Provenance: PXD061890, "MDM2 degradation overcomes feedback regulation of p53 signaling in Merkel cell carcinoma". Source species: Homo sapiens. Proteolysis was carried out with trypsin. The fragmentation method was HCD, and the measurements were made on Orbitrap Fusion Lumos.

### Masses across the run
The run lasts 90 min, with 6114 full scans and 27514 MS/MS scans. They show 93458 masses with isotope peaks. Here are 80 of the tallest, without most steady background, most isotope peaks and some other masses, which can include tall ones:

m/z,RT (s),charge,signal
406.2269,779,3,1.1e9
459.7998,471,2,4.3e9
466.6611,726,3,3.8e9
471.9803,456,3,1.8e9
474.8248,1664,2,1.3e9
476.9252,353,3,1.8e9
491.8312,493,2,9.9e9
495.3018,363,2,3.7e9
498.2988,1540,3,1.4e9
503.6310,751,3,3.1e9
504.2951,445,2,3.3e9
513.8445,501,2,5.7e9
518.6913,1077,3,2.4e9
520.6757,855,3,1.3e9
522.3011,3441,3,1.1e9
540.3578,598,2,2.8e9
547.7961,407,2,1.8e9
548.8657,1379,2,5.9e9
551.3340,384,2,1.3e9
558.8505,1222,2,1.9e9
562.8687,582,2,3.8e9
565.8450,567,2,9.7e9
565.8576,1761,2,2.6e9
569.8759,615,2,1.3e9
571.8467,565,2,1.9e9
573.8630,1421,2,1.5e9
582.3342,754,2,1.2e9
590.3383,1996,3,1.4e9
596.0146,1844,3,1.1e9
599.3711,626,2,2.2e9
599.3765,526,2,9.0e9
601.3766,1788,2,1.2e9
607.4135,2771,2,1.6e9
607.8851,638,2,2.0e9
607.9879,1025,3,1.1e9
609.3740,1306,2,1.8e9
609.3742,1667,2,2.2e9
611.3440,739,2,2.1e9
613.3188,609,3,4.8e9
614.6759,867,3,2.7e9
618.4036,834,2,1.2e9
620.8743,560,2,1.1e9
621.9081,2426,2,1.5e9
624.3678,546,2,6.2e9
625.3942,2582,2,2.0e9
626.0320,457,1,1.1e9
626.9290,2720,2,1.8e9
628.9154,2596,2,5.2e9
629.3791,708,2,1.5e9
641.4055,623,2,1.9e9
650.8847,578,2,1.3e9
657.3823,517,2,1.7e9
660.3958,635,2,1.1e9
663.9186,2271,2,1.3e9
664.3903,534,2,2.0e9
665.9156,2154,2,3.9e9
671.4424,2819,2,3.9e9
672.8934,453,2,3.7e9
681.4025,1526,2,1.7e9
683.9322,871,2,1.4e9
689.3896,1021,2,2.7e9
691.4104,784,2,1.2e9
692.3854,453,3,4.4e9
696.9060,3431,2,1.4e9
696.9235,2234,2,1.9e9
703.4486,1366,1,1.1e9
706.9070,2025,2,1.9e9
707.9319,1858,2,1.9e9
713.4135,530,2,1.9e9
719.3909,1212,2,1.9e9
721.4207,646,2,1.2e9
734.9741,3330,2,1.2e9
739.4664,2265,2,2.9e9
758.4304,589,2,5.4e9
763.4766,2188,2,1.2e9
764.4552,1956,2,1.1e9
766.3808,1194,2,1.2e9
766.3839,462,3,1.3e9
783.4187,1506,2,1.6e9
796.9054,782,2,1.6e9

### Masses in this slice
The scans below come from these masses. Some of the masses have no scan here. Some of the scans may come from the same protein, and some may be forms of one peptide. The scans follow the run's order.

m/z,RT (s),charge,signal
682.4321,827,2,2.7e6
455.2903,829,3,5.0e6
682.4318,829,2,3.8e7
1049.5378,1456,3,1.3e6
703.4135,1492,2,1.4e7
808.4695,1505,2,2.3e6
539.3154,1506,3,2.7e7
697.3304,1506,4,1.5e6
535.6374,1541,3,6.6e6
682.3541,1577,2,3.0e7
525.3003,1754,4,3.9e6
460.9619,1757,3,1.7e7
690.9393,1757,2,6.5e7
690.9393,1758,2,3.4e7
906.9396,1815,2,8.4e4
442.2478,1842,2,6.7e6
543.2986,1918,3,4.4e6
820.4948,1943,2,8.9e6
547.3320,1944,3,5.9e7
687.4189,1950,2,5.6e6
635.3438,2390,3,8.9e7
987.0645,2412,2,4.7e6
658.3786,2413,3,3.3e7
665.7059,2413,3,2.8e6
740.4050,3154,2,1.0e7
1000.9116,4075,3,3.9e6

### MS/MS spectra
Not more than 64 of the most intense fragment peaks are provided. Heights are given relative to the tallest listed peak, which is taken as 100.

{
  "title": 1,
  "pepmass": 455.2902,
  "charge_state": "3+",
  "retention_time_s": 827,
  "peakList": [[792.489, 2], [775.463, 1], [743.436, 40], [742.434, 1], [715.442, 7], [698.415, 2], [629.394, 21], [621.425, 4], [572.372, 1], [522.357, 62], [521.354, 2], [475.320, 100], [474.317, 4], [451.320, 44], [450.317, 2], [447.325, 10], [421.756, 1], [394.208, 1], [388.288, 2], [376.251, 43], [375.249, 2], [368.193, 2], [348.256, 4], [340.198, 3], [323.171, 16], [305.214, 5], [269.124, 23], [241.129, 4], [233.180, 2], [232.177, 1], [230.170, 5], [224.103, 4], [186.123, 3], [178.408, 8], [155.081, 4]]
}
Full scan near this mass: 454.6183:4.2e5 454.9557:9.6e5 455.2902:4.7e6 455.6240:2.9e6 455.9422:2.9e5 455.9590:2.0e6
Potential peptides: {"[TMTpro]-AVPGNVAK[TMTpro]": "99%"}
Source protein: E3 SUMO-protein ligase RanBP2 (RANBP2, P49792)
Peak identities:
b2	475.320
y2	522.357
y1	451.320
b1	376.251
b5	743.436
int PGN	269.124
b4	629.394
a2	447.325
a5	715.442
tag ion	305.214
a1	348.256
y3	621.425
int PG	155.081
int VPGN	368.193
y5	792.489
y5-17	775.463
b3	572.372

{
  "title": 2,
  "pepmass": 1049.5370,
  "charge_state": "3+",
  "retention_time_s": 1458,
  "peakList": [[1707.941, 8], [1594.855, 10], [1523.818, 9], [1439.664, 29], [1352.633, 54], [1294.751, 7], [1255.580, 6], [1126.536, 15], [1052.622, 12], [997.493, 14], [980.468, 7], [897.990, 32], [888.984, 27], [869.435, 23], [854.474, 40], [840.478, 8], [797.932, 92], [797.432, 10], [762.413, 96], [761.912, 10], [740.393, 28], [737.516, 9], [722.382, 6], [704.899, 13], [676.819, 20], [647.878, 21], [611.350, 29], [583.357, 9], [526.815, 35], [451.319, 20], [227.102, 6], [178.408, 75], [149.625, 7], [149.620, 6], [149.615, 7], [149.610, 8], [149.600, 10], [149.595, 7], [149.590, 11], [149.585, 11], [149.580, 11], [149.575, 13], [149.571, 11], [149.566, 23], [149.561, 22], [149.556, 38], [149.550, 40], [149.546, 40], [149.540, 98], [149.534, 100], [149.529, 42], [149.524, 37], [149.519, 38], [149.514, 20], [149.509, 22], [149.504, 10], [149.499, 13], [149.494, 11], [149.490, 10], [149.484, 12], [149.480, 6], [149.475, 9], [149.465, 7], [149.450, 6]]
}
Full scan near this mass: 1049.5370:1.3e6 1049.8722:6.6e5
Potential peptides: {"[TMTpro]-K[TMTpro]AEDIENDALSPEEQEEC[Carbamidomethyl]K[TMTpro]": "99%"}
Source protein: E3 SUMO-protein ligase RanBP2 (RANBP2, P49792)
Peak identities:
b8^2	762.413
b9^2	797.932
y8	1352.633
b10^2	854.474
b4^2	526.815
b11^2	897.990
y2	611.350
y9	1439.664
y3	740.393
b11-18^2	888.984
y4	869.435
b6^2	647.878
y8^2	676.819
y1	451.319
y6	1126.536
y5	997.493
b7^2	704.899
b4	1052.622
b9	1594.855
b5^2	583.357
b8	1523.818
b1	737.516
b10	1707.941
y5-17	980.468
b6	1294.751
y7	1255.580
int PE	227.102
y3-18	722.382

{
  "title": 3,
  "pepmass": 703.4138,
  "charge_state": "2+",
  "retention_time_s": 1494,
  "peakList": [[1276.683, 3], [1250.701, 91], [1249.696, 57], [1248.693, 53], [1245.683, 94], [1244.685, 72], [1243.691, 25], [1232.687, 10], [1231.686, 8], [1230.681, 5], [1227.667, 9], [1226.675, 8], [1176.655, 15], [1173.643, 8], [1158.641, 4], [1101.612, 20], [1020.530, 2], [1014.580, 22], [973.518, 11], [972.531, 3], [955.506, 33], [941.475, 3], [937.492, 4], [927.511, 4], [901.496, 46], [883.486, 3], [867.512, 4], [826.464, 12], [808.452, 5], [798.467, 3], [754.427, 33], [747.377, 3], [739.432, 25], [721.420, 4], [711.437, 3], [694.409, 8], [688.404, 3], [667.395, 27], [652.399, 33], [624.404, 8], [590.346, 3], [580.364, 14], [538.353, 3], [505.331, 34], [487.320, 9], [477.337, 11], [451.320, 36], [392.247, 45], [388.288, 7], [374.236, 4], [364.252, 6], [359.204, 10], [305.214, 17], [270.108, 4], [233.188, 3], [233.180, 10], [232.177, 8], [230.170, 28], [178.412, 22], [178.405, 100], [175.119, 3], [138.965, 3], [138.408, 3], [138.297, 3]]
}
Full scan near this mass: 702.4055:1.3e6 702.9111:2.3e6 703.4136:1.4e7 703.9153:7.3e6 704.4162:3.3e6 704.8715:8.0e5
Potential peptides: {"[TMTpro]-SIFSSEK[TMTpro]": "99%"}
Source protein: E3 SUMO-protein ligase RanBP2 (RANBP2, P49792)
Peak identities:
y5	901.496
b1	392.247
y1	451.320
b2	505.331
b3	652.399
b6	955.506
y4	754.427
y3	667.395
b4	739.432
y6	1014.580
tag ion	305.214
y2	580.364
b5	826.464
a2	477.337
b2-18	487.320
precursor-18^2	694.409
a3	624.404
a1	364.252
b5-18	808.452
a6	927.511
b6-18	937.492
b4-18	721.420
a4	711.437
y5-18	883.486
a5	798.467

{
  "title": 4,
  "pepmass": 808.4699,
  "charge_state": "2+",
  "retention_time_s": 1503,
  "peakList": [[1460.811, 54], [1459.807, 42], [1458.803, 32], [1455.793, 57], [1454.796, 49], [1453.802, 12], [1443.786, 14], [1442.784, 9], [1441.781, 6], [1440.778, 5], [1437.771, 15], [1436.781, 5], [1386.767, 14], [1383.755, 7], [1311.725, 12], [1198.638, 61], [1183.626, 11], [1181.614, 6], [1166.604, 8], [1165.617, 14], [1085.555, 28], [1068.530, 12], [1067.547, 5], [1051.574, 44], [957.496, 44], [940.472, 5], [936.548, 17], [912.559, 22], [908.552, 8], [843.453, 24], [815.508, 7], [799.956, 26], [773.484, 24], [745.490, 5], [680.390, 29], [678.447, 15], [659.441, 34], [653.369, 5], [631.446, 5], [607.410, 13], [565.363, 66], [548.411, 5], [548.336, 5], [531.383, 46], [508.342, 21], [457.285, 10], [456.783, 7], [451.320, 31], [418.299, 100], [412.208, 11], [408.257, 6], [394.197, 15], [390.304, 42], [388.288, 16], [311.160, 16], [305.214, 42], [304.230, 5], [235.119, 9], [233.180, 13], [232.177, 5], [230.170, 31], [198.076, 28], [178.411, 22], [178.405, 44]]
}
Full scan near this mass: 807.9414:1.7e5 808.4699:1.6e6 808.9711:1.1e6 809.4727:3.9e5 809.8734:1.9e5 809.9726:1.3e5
Potential peptides: {"[TMTpro]-ILQNYDNK[TMTpro]": "99%"}
Source protein: E3 SUMO-protein ligase RanBP2 (RANBP2, P49792) (or a close relative)
Peak identities:
b1	418.299
y2	565.363
y7	1198.638
b2	531.383
b6	1051.574
y5	957.496
tag ion	305.214
a1	390.304
b3	659.441
y1	451.320
y3	680.390
y6	1085.555
precursor-17^2	799.956
b4	773.484
y4	843.453
b5	936.548
b7	1165.617
y6-17	1068.530
a5	908.552
y7-17	1181.614
a3	631.446
y6-18	1067.547
y2-17	548.336
y5-17	940.472
a4	745.490

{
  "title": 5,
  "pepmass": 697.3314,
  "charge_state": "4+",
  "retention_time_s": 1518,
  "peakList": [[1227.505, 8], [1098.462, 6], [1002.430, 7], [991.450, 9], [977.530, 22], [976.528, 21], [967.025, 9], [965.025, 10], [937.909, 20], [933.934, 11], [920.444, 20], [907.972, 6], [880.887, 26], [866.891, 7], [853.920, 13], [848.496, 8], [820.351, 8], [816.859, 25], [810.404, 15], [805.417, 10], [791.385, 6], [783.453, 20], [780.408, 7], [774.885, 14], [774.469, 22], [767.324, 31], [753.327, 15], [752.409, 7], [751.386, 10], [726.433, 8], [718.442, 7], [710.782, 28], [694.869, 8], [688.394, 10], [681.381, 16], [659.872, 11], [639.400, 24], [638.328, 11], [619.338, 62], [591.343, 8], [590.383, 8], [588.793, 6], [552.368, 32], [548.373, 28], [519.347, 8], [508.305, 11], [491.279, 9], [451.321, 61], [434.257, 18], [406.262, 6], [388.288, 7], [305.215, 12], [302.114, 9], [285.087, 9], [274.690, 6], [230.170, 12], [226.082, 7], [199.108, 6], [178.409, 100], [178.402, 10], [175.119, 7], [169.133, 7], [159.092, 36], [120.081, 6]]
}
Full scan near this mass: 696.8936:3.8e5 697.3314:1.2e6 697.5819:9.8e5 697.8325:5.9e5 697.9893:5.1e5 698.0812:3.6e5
Potential peptides: {"[TMTpro]-EGQWDC[Carbamidomethyl]SAC[Carbamidomethyl]LVQNEGSSTK[TMTpro], carrying a sodium ion in place of a proton (+21.982 Da) at an undetermined site": "90%"}
Source protein: E3 SUMO-protein ligase RanBP2 (RANBP2, P49792)
Peak identities:
b3	619.338
y1	451.321
immonium W	159.092
y2	552.368
y3	639.400
b5	920.444
y5	783.453
b1	434.257
y12^2	810.404
y11^2	774.885
y13^2	853.920
tag ion	305.215
y9^2	638.328
y14^2	933.934
b4	805.417
y15^2	991.450
b2	491.279
y10^2	694.869
a3	591.343
y4	726.433
y8^2	588.793
a1	406.262

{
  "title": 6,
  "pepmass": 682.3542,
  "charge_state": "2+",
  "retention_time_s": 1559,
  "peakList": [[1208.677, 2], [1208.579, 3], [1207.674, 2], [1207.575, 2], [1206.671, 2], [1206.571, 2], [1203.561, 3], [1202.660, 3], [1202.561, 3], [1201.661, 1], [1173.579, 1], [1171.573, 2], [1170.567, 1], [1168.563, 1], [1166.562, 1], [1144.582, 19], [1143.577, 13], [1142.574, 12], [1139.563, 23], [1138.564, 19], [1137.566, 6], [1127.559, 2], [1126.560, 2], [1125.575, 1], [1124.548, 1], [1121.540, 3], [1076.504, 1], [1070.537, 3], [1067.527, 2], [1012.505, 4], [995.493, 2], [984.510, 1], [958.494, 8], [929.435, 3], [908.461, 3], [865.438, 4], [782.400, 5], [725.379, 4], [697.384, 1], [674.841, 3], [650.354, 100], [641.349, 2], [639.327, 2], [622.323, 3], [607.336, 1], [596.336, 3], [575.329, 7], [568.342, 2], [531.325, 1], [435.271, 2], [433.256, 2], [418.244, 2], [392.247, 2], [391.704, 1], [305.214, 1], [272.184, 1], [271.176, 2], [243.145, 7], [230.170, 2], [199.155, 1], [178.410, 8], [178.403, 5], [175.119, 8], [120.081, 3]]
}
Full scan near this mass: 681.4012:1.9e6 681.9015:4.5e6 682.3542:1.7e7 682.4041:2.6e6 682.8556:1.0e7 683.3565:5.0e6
Potential peptides: {"[TMTpro]-SGFEGM[Oxidation]FIR": "90%"}
Source protein: E3 SUMO-protein ligase RanBP2 (RANBP2, P49792)
Peak identities:
precursor-64^2	650.354
y1	175.119
y5-64	575.329
b5	782.400
b4	725.379
b7-64	1012.505
b6-64	865.438
b6	929.435
immonium F	120.081
b3	596.336
y8-64	908.461
a3	568.342
y5	639.327
y2-17	271.176
b1	392.247
y3-17	418.244
y3	435.271
b8-18	1171.573
b7	1076.504
tag ion	305.214
a4	697.384

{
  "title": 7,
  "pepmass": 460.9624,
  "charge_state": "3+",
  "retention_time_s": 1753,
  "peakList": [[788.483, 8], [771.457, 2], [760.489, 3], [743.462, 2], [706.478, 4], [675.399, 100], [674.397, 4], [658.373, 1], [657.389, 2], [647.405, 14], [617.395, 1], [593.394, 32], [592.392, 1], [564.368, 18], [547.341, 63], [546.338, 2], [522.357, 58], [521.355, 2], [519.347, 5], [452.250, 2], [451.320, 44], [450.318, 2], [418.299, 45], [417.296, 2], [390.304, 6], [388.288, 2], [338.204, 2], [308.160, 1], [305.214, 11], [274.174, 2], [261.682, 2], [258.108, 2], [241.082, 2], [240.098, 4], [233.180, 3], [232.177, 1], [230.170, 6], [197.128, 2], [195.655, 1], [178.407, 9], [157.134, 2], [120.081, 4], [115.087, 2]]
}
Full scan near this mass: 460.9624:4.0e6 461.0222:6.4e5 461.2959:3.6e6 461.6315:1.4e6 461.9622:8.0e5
Potential peptides: {"[TMTpro]-LEQLAAK[TMTpro]": "99%"}
Source protein: E3 SUMO-protein ligase RanBP2 (RANBP2, P49792)
Peak identities:
b3	675.399
b2	547.341
y2	522.357
b1	418.299
y1	451.320
y3	593.394
a3	647.405
tag ion	305.214
b4	788.483
a1	390.304
a2	519.347
int EQ-18	240.098
y4	706.478
a4	760.489
int EQ	258.108
b3-18	657.389
b4-17	771.457
y2^2	261.682
b3-17	658.373

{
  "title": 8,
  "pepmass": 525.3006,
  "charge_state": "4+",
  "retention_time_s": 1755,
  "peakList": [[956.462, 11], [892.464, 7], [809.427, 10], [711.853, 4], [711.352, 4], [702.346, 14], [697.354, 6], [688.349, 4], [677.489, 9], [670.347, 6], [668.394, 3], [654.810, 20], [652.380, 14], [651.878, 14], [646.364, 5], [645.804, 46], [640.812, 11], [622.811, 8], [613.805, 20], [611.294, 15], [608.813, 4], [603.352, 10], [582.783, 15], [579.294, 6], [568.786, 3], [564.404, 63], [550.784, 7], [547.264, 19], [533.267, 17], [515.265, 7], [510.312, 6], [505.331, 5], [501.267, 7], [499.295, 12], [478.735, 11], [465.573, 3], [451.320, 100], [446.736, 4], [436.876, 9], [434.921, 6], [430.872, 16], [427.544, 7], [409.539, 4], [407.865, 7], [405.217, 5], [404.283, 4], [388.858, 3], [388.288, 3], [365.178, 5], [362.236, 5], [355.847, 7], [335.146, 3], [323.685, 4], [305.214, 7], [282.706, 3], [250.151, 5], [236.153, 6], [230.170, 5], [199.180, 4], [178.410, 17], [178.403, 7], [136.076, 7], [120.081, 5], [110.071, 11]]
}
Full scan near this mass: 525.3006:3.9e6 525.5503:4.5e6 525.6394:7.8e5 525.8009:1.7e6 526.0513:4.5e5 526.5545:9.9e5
Potential peptides: {"[TMTpro]-GHFYM[Oxidation]HAGSLLLK[TMTpro]": "99%"}
Source protein: E3 SUMO-protein ligase RanBP2 (RANBP2, P49792) (or a close relative)
Peak identities:
y1	451.320
y2	564.404
b9-18^2	645.804
b9^2	654.810
b6^2	547.264
b7^2	582.783
b8^2	611.294
b10-18^2	702.346
b2	499.295
b5^2	478.735
b5	956.462
immonium H	110.071
b4	809.427
y3	677.489
b9^3	436.876
b8^3	407.865
b5-64	892.464
immonium Y	136.076
tag ion	305.214
b3	646.364
b6^3	365.178
b1	362.236
immonium F	120.081
b2^2	250.151
b4^2	405.217
b3^2	323.685
b10^2 M+1	711.853
b10^2	711.352
b7^3	388.858
y2^2	282.706

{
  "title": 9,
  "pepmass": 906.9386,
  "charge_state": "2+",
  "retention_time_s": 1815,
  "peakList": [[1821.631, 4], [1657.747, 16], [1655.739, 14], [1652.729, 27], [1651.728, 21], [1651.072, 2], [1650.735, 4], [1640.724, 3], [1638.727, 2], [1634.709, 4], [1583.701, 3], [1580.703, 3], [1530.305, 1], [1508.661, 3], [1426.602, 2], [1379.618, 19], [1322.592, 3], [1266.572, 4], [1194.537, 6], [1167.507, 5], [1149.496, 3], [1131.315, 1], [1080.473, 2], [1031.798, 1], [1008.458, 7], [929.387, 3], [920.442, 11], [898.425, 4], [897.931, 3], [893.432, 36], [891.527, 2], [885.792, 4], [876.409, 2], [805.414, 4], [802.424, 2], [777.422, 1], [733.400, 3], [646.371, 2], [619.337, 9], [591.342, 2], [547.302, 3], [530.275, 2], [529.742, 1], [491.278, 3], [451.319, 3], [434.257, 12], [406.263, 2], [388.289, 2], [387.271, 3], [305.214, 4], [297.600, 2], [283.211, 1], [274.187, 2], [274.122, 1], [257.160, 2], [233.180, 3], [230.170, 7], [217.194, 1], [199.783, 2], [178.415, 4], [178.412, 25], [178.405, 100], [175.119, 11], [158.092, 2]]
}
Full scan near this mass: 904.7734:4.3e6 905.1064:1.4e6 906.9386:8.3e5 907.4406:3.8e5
Potential peptides: {"[TMTpro]-EGQWDC[Carbamidomethyl]SVC[Carbamidomethyl]LVR": "99%"}
Source protein: E3 SUMO-protein ligase RanBP2 (RANBP2, P49792)
Peak identities:
y7	893.432
y11	1379.618
b1	434.257
b5	920.442
y1	175.119
b3	619.337
y8	1008.458
y9	1194.537
b7	1167.507
precursor-17^2	898.425
b4	805.414
b8	1266.572
tag ion	305.214
precursor-18^2	897.931
y6	733.400
b2	491.278
y4	547.302
b7-18	1149.496
y3	387.271
y10	1322.592
y4-17	530.275
b6	1080.473
y2-17	257.160
a3	591.342
a1	406.263
y1-17	158.092
y7-17	876.409
y2	274.187
b9	1426.602
y5	646.371
a4	777.422

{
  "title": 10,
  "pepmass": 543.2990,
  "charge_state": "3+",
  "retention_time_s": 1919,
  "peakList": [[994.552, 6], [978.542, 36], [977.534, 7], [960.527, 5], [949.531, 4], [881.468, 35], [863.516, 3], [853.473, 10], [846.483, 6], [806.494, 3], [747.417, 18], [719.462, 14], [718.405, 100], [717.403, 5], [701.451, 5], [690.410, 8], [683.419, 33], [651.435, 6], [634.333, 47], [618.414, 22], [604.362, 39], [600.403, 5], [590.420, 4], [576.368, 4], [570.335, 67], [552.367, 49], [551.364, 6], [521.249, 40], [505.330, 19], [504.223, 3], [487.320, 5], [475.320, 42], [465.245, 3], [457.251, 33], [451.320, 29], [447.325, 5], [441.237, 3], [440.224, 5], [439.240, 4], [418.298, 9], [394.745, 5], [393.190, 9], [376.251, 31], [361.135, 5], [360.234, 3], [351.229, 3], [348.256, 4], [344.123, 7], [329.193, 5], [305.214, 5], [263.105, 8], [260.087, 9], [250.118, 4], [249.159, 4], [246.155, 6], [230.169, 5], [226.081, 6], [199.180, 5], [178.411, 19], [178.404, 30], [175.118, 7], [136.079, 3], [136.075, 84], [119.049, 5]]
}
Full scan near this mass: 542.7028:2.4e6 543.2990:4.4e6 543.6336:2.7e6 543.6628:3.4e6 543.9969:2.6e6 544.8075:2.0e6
Potential peptides: {"[TMTpro]-AVENYLIQM[Oxidation]AR": "99%"}
Source protein: Programmed cell death protein 5 (PDCD5, O14737)
Peak identities:
b4	718.405
immonium Y	136.075
y5-64	570.335
y5	634.333
b2	475.320
y4	521.249
b3	604.362
b5	881.468
y4-64	457.251
y6-64	683.419
b1	376.251
y6	747.417
a5	853.473
y3	393.190
a4	690.410
b6-17	977.534
y1	175.118
b6	994.552
y2	246.155
y7-64	846.483
tag ion	305.214
y3-64	329.193
a2	447.325
y8-64	960.527
a3	576.368
a1	348.256
y4-17	504.223

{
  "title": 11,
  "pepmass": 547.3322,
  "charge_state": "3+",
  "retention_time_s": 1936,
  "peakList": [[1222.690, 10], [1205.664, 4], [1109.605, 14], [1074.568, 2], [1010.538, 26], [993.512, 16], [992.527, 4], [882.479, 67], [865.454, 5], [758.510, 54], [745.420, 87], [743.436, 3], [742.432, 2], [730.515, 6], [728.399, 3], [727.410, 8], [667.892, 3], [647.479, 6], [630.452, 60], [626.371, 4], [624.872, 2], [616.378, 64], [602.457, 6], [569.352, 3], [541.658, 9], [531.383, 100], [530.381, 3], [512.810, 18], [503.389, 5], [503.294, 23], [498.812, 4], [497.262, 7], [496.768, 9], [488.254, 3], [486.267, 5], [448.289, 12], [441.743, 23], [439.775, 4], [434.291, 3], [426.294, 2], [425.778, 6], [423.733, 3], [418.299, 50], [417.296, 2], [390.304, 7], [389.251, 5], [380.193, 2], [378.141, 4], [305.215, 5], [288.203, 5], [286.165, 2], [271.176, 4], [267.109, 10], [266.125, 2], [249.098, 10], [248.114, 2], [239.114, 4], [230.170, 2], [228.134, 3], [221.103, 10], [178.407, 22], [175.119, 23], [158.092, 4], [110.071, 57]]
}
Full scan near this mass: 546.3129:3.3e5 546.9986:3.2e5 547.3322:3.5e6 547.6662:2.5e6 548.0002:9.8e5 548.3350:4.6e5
Potential peptides: {"[TMTpro]-LLVQHEINTLR": "99%"}
Source protein: E3 SUMO-protein ligase RanBP2 (RANBP2, P49792) (or a close relative)
Peak identities:
b2	531.383
y6	745.420
y7	882.479
y5	616.378
b3	630.452
immonium H	110.071
b4	758.510
b1	418.299
y8	1010.538
y1	175.119
y7^2	441.743
y4	503.294
b6^2	512.810
y8-17	993.512
y9	1109.605
b5^2	448.289
y10	1222.690
int HE-18	249.098
int HE	267.109
y8-18^2	496.768
precursor-17^3	541.658
y6-18	727.410
a1	390.304
y8-17^2	497.262
a3	602.457
a4	730.515
y3	389.251
y4-17	486.267
a2	503.389
tag ion	305.215
y2	288.203
y7-17	865.454
y1-17	158.092
int HE-28	239.114
b8^2	626.371
b5-17^2	439.775
y8-18	992.527
y10-17	1205.664
y2-17	271.176
b9-18^2	667.892
y6-17	728.399
b7^2	569.352
int VQ	228.134
int QH	266.125
int HEI	380.193

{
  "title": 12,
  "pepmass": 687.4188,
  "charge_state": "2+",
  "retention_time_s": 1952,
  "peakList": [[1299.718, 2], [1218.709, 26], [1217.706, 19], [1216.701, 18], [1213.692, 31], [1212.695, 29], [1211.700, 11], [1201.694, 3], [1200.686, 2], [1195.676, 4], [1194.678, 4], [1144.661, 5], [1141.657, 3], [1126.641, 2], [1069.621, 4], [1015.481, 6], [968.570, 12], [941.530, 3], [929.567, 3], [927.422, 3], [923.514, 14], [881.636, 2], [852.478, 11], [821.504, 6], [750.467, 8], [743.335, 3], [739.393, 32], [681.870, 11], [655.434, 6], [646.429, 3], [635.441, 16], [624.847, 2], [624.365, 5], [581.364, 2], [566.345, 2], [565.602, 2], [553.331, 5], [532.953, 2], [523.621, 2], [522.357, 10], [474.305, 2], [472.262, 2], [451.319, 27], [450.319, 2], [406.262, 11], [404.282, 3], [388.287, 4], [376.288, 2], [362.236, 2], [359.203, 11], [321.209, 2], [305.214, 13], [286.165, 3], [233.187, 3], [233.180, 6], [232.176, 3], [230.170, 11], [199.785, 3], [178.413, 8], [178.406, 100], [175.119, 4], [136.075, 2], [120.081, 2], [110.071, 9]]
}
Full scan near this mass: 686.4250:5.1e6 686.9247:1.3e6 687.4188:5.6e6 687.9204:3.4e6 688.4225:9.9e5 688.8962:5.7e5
Potential peptides: {"[TMTpro]-TFADLAK[TMTpro]": "99%"}
Source protein: E3 SUMO-protein ligase RanBP2 (RANBP2, P49792)
Peak identities:
b4	739.393
y1	451.319
y3	635.441
b6	923.514
tag ion	305.214
y6	968.570
b1	406.262
b5	852.478
y2	522.357
y4	750.467
y5	821.504
b2	553.331
b3	624.365
immonium F	120.081

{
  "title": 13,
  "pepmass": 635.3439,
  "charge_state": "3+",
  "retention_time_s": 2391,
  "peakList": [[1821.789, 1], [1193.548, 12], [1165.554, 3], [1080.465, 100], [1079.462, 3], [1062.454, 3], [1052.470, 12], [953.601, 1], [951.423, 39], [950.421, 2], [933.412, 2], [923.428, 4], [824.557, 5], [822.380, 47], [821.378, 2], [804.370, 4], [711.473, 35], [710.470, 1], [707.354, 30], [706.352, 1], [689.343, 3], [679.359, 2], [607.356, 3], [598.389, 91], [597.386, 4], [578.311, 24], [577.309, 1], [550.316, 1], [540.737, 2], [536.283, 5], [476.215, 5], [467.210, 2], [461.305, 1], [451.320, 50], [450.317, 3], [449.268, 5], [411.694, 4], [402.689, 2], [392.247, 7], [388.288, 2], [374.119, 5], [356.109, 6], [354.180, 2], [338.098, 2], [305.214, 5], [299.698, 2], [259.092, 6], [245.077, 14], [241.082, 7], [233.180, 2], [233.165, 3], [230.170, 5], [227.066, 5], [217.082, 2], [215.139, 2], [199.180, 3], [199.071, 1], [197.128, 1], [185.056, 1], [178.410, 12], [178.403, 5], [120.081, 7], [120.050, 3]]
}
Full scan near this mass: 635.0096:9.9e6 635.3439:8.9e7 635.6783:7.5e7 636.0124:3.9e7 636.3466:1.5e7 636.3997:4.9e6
Potential peptides: {"[TMTpro]-SGEEDEEILFK[TMTpro]": "99%"}
Source protein: E3 SUMO-protein ligase RanBP2 (RANBP2, P49792)
Peak identities:
b7	1080.465
y2	598.389
y1	451.320
b5	822.380
b6	951.423
y3	711.473
b4	707.354
b3	578.311
int ED	245.077
b8	1193.548
a7	1052.470
int EE-18	241.082
b1	392.247
immonium F	120.081
int EED-18	356.109
int EE	259.092
int ED-18	227.066
y4	824.557
int EED	374.119
tag ion	305.214
b2	449.268
a6	923.428
b5-18	804.370
b7-18	1062.454
b4-18	689.343
a8	1165.554
int ED-28	217.082
b6-18	933.412
y2^2	299.698
a4	679.359
a3	550.316
y5	953.601

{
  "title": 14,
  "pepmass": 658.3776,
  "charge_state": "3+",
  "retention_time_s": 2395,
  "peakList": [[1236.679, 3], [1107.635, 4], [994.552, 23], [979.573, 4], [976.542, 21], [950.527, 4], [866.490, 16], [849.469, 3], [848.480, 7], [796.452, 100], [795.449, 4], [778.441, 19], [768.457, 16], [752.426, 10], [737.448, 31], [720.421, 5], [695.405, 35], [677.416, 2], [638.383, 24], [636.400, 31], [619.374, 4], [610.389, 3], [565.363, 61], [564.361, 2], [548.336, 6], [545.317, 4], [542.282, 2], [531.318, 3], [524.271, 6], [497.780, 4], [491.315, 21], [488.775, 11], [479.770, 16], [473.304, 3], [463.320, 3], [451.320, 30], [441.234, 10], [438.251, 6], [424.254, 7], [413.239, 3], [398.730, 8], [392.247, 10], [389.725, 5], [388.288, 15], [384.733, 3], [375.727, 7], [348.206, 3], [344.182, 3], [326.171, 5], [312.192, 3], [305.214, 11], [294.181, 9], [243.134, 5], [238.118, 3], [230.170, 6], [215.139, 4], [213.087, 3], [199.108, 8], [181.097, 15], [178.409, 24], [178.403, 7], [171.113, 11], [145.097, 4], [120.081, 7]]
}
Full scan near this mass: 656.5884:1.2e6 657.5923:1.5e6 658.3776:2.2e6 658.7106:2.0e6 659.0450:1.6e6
Potential peptides: {"[TMTpro]-SVFGTPTLETANK[TMTpro]": "99%"}
Source protein: E3 SUMO-protein ligase RanBP2 (RANBP2, P49792)
Peak identities:
b5	796.452
y2	565.363
b4	695.405
y3	636.400
y4	737.448
y1	451.320
b3	638.383
b7	994.552
b7-18	976.542
b2	491.315
b5-18	778.441
a5	768.457
y5	866.490
int TP-18	181.097
tag ion	305.214
int TP-28	171.113
int PTLE	441.234
b1	392.247
int PTL-18	294.181
int TP	199.108
y5-18	848.480
immonium F	120.081
y2-17	548.336
int TLE-18	326.171
int LE	243.134
y4-17	720.421
y3-17	619.374
b8	1107.635
int TL	215.139
y6	979.573
y5-17	849.469
a3	610.389
int TLE	344.182
int TPTL	413.239
int PTL	312.192
b9	1236.679
b2-18	473.304
a2	463.320
int PTLET	542.282

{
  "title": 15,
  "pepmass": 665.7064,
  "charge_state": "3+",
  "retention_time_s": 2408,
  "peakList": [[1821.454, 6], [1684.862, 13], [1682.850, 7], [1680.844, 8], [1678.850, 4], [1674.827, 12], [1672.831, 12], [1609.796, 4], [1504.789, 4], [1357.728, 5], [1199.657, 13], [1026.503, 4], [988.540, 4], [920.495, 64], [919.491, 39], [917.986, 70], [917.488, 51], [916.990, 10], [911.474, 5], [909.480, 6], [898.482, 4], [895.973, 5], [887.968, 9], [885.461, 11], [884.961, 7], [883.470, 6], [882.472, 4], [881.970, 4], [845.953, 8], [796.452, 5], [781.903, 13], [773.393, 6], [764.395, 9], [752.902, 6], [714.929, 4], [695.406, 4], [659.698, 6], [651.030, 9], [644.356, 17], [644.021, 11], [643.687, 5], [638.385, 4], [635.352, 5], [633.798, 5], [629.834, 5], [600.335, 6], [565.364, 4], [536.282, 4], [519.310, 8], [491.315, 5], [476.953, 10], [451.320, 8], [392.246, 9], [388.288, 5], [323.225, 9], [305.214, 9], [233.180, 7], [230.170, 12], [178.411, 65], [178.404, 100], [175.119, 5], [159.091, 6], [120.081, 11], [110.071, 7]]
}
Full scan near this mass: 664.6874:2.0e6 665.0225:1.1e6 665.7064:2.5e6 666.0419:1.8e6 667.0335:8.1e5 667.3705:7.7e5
Potential peptides: {"[TMTpro]-SVFGTPTLETANK[TMTpro] with a sodium ion in place of a proton (+21.982 Da); the site is not settled": "40%"}
Source protein: E3 SUMO-protein ligase RanBP2 (RANBP2, P49792), if the peptide is right
Peak identities:
y8	1199.657
immonium F	120.081
tag ion	305.214
b1	392.246
y1	451.320
y8^2	600.335
precursor-18^3	659.698
y11^2	752.902
y10	1357.728
b2	491.315
b5	796.452
b3	638.385
y11	1504.789
b4	695.406
y2	565.364

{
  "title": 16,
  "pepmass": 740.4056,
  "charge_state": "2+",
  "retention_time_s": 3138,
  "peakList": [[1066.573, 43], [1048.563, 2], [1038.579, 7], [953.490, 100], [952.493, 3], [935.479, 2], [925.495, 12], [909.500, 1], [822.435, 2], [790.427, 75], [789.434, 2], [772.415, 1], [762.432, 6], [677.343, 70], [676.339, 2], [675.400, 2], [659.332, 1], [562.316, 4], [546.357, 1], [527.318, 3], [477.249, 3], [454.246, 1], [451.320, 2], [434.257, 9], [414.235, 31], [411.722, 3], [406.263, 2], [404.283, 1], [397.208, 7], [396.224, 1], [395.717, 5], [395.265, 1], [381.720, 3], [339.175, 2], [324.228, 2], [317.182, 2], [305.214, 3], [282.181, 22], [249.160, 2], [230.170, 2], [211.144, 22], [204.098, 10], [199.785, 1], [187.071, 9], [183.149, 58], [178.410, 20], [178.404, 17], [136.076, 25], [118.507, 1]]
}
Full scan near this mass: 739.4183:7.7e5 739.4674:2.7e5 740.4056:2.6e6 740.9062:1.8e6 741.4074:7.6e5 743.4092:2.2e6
Potential peptides: {"[TMTpro]-EQDIYLPIAN": "99%"}
Source protein: Nuclear transcription factor Y subunit beta (NFYB, P25208)
Peak identities:
b5	953.490
b4	790.427
b3	677.343
int LP-28	183.149
b6	1066.573
y4	414.235
immonium Y	136.076
int PIA	282.181
int LP	211.144
a5	925.495
y2	204.098
b1	434.257
y2-17	187.071
y4-17	397.208
a6	1038.579
a4	762.432
b2	562.316
y5	527.318
tag ion	305.214
b5-18	935.479
b6-18	1048.563
int LPI	324.228
y3	317.182
a1	406.263
b3-18	659.332
int LPIA	395.265
y4-18	396.224
b4-18	772.415

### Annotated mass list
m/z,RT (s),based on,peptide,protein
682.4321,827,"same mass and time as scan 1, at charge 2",[TMTpro]-AVPGNVAK[TMTpro],RANBP2
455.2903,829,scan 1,[TMTpro]-AVPGNVAK[TMTpro],RANBP2
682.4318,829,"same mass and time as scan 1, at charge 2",[TMTpro]-AVPGNVAK[TMTpro],RANBP2
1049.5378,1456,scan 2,[TMTpro]-K[TMTpro]AEDIENDALSPEEQEEC[Carbamidomethyl]K[TMTpro],RANBP2
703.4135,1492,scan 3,[TMTpro]-SIFSSEK[TMTpro],RANBP2
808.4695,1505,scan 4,[TMTpro]-ILQNYDNK[TMTpro],RANBP2 (or a close relative)
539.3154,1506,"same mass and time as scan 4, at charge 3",[TMTpro]-ILQNYDNK[TMTpro],RANBP2 (or a close relative)
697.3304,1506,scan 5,"[TMTpro]-EGQWDC[Carbamidomethyl]SAC[Carbamidomethyl]LVQNEGSSTK[TMTpro] and a sodium ion in place of a proton (+21.982 Da), position not fixed by the fragments",RANBP2
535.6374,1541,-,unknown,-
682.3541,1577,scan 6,[TMTpro]-SGFEGM[Oxidation]FIR,RANBP2
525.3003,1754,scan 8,[TMTpro]-GHFYM[Oxidation]HAGSLLLK[TMTpro],RANBP2 (or a close relative)
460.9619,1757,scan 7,[TMTpro]-LEQLAAK[TMTpro],RANBP2
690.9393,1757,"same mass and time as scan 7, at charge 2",[TMTpro]-LEQLAAK[TMTpro],RANBP2
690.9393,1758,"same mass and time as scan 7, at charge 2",[TMTpro]-LEQLAAK[TMTpro],RANBP2
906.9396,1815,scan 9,[TMTpro]-EGQWDC[Carbamidomethyl]SVC[Carbamidomethyl]LVR,RANBP2
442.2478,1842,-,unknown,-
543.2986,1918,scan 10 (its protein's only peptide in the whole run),[TMTpro]-AVENYLIQM[Oxidation]AR,PDCD5 (rests on one peptide)
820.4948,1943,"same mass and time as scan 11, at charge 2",[TMTpro]-LLVQHEINTLR,RANBP2 (or a close relative)
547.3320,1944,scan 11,[TMTpro]-LLVQHEINTLR,RANBP2 (or a close relative)
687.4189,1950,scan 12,[TMTpro]-TFADLAK[TMTpro],RANBP2
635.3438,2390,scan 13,[TMTpro]-SGEEDEEILFK[TMTpro],RANBP2
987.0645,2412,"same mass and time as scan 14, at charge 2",[TMTpro]-SVFGTPTLETANK[TMTpro],RANBP2
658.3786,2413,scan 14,[TMTpro]-SVFGTPTLETANK[TMTpro],RANBP2
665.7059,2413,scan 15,[TMTpro]-SVFGTPTLETANK[TMTpro] with a sodium ion in place of a proton (+21.982 Da) (unlocalised) (only a guess),"RANBP2, if the peptide is right"
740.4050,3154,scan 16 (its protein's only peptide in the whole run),[TMTpro]-EQDIYLPIAN,NFYB (rests on one peptide)
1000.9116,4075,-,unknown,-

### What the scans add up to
- Scans 1, 2, 3, 4, 5, 6, 7, 8, 9, 11, 12, 13 and 14: 13 peptides of E3 SUMO-protein ligase RanBP2 (RANBP2, P49792). These scans cover residues 287-299, 543-550, 553-563, 690-708, 1140-1152, 1480-1498, 1607-1618, 1773-1781, 1946-1952, 2119-2125, 2359-2366, 2523-2529 and 2925-2935 of its 3224 residues. 3 of the peptides could also come from a close relative. Scan 15 may belong here too.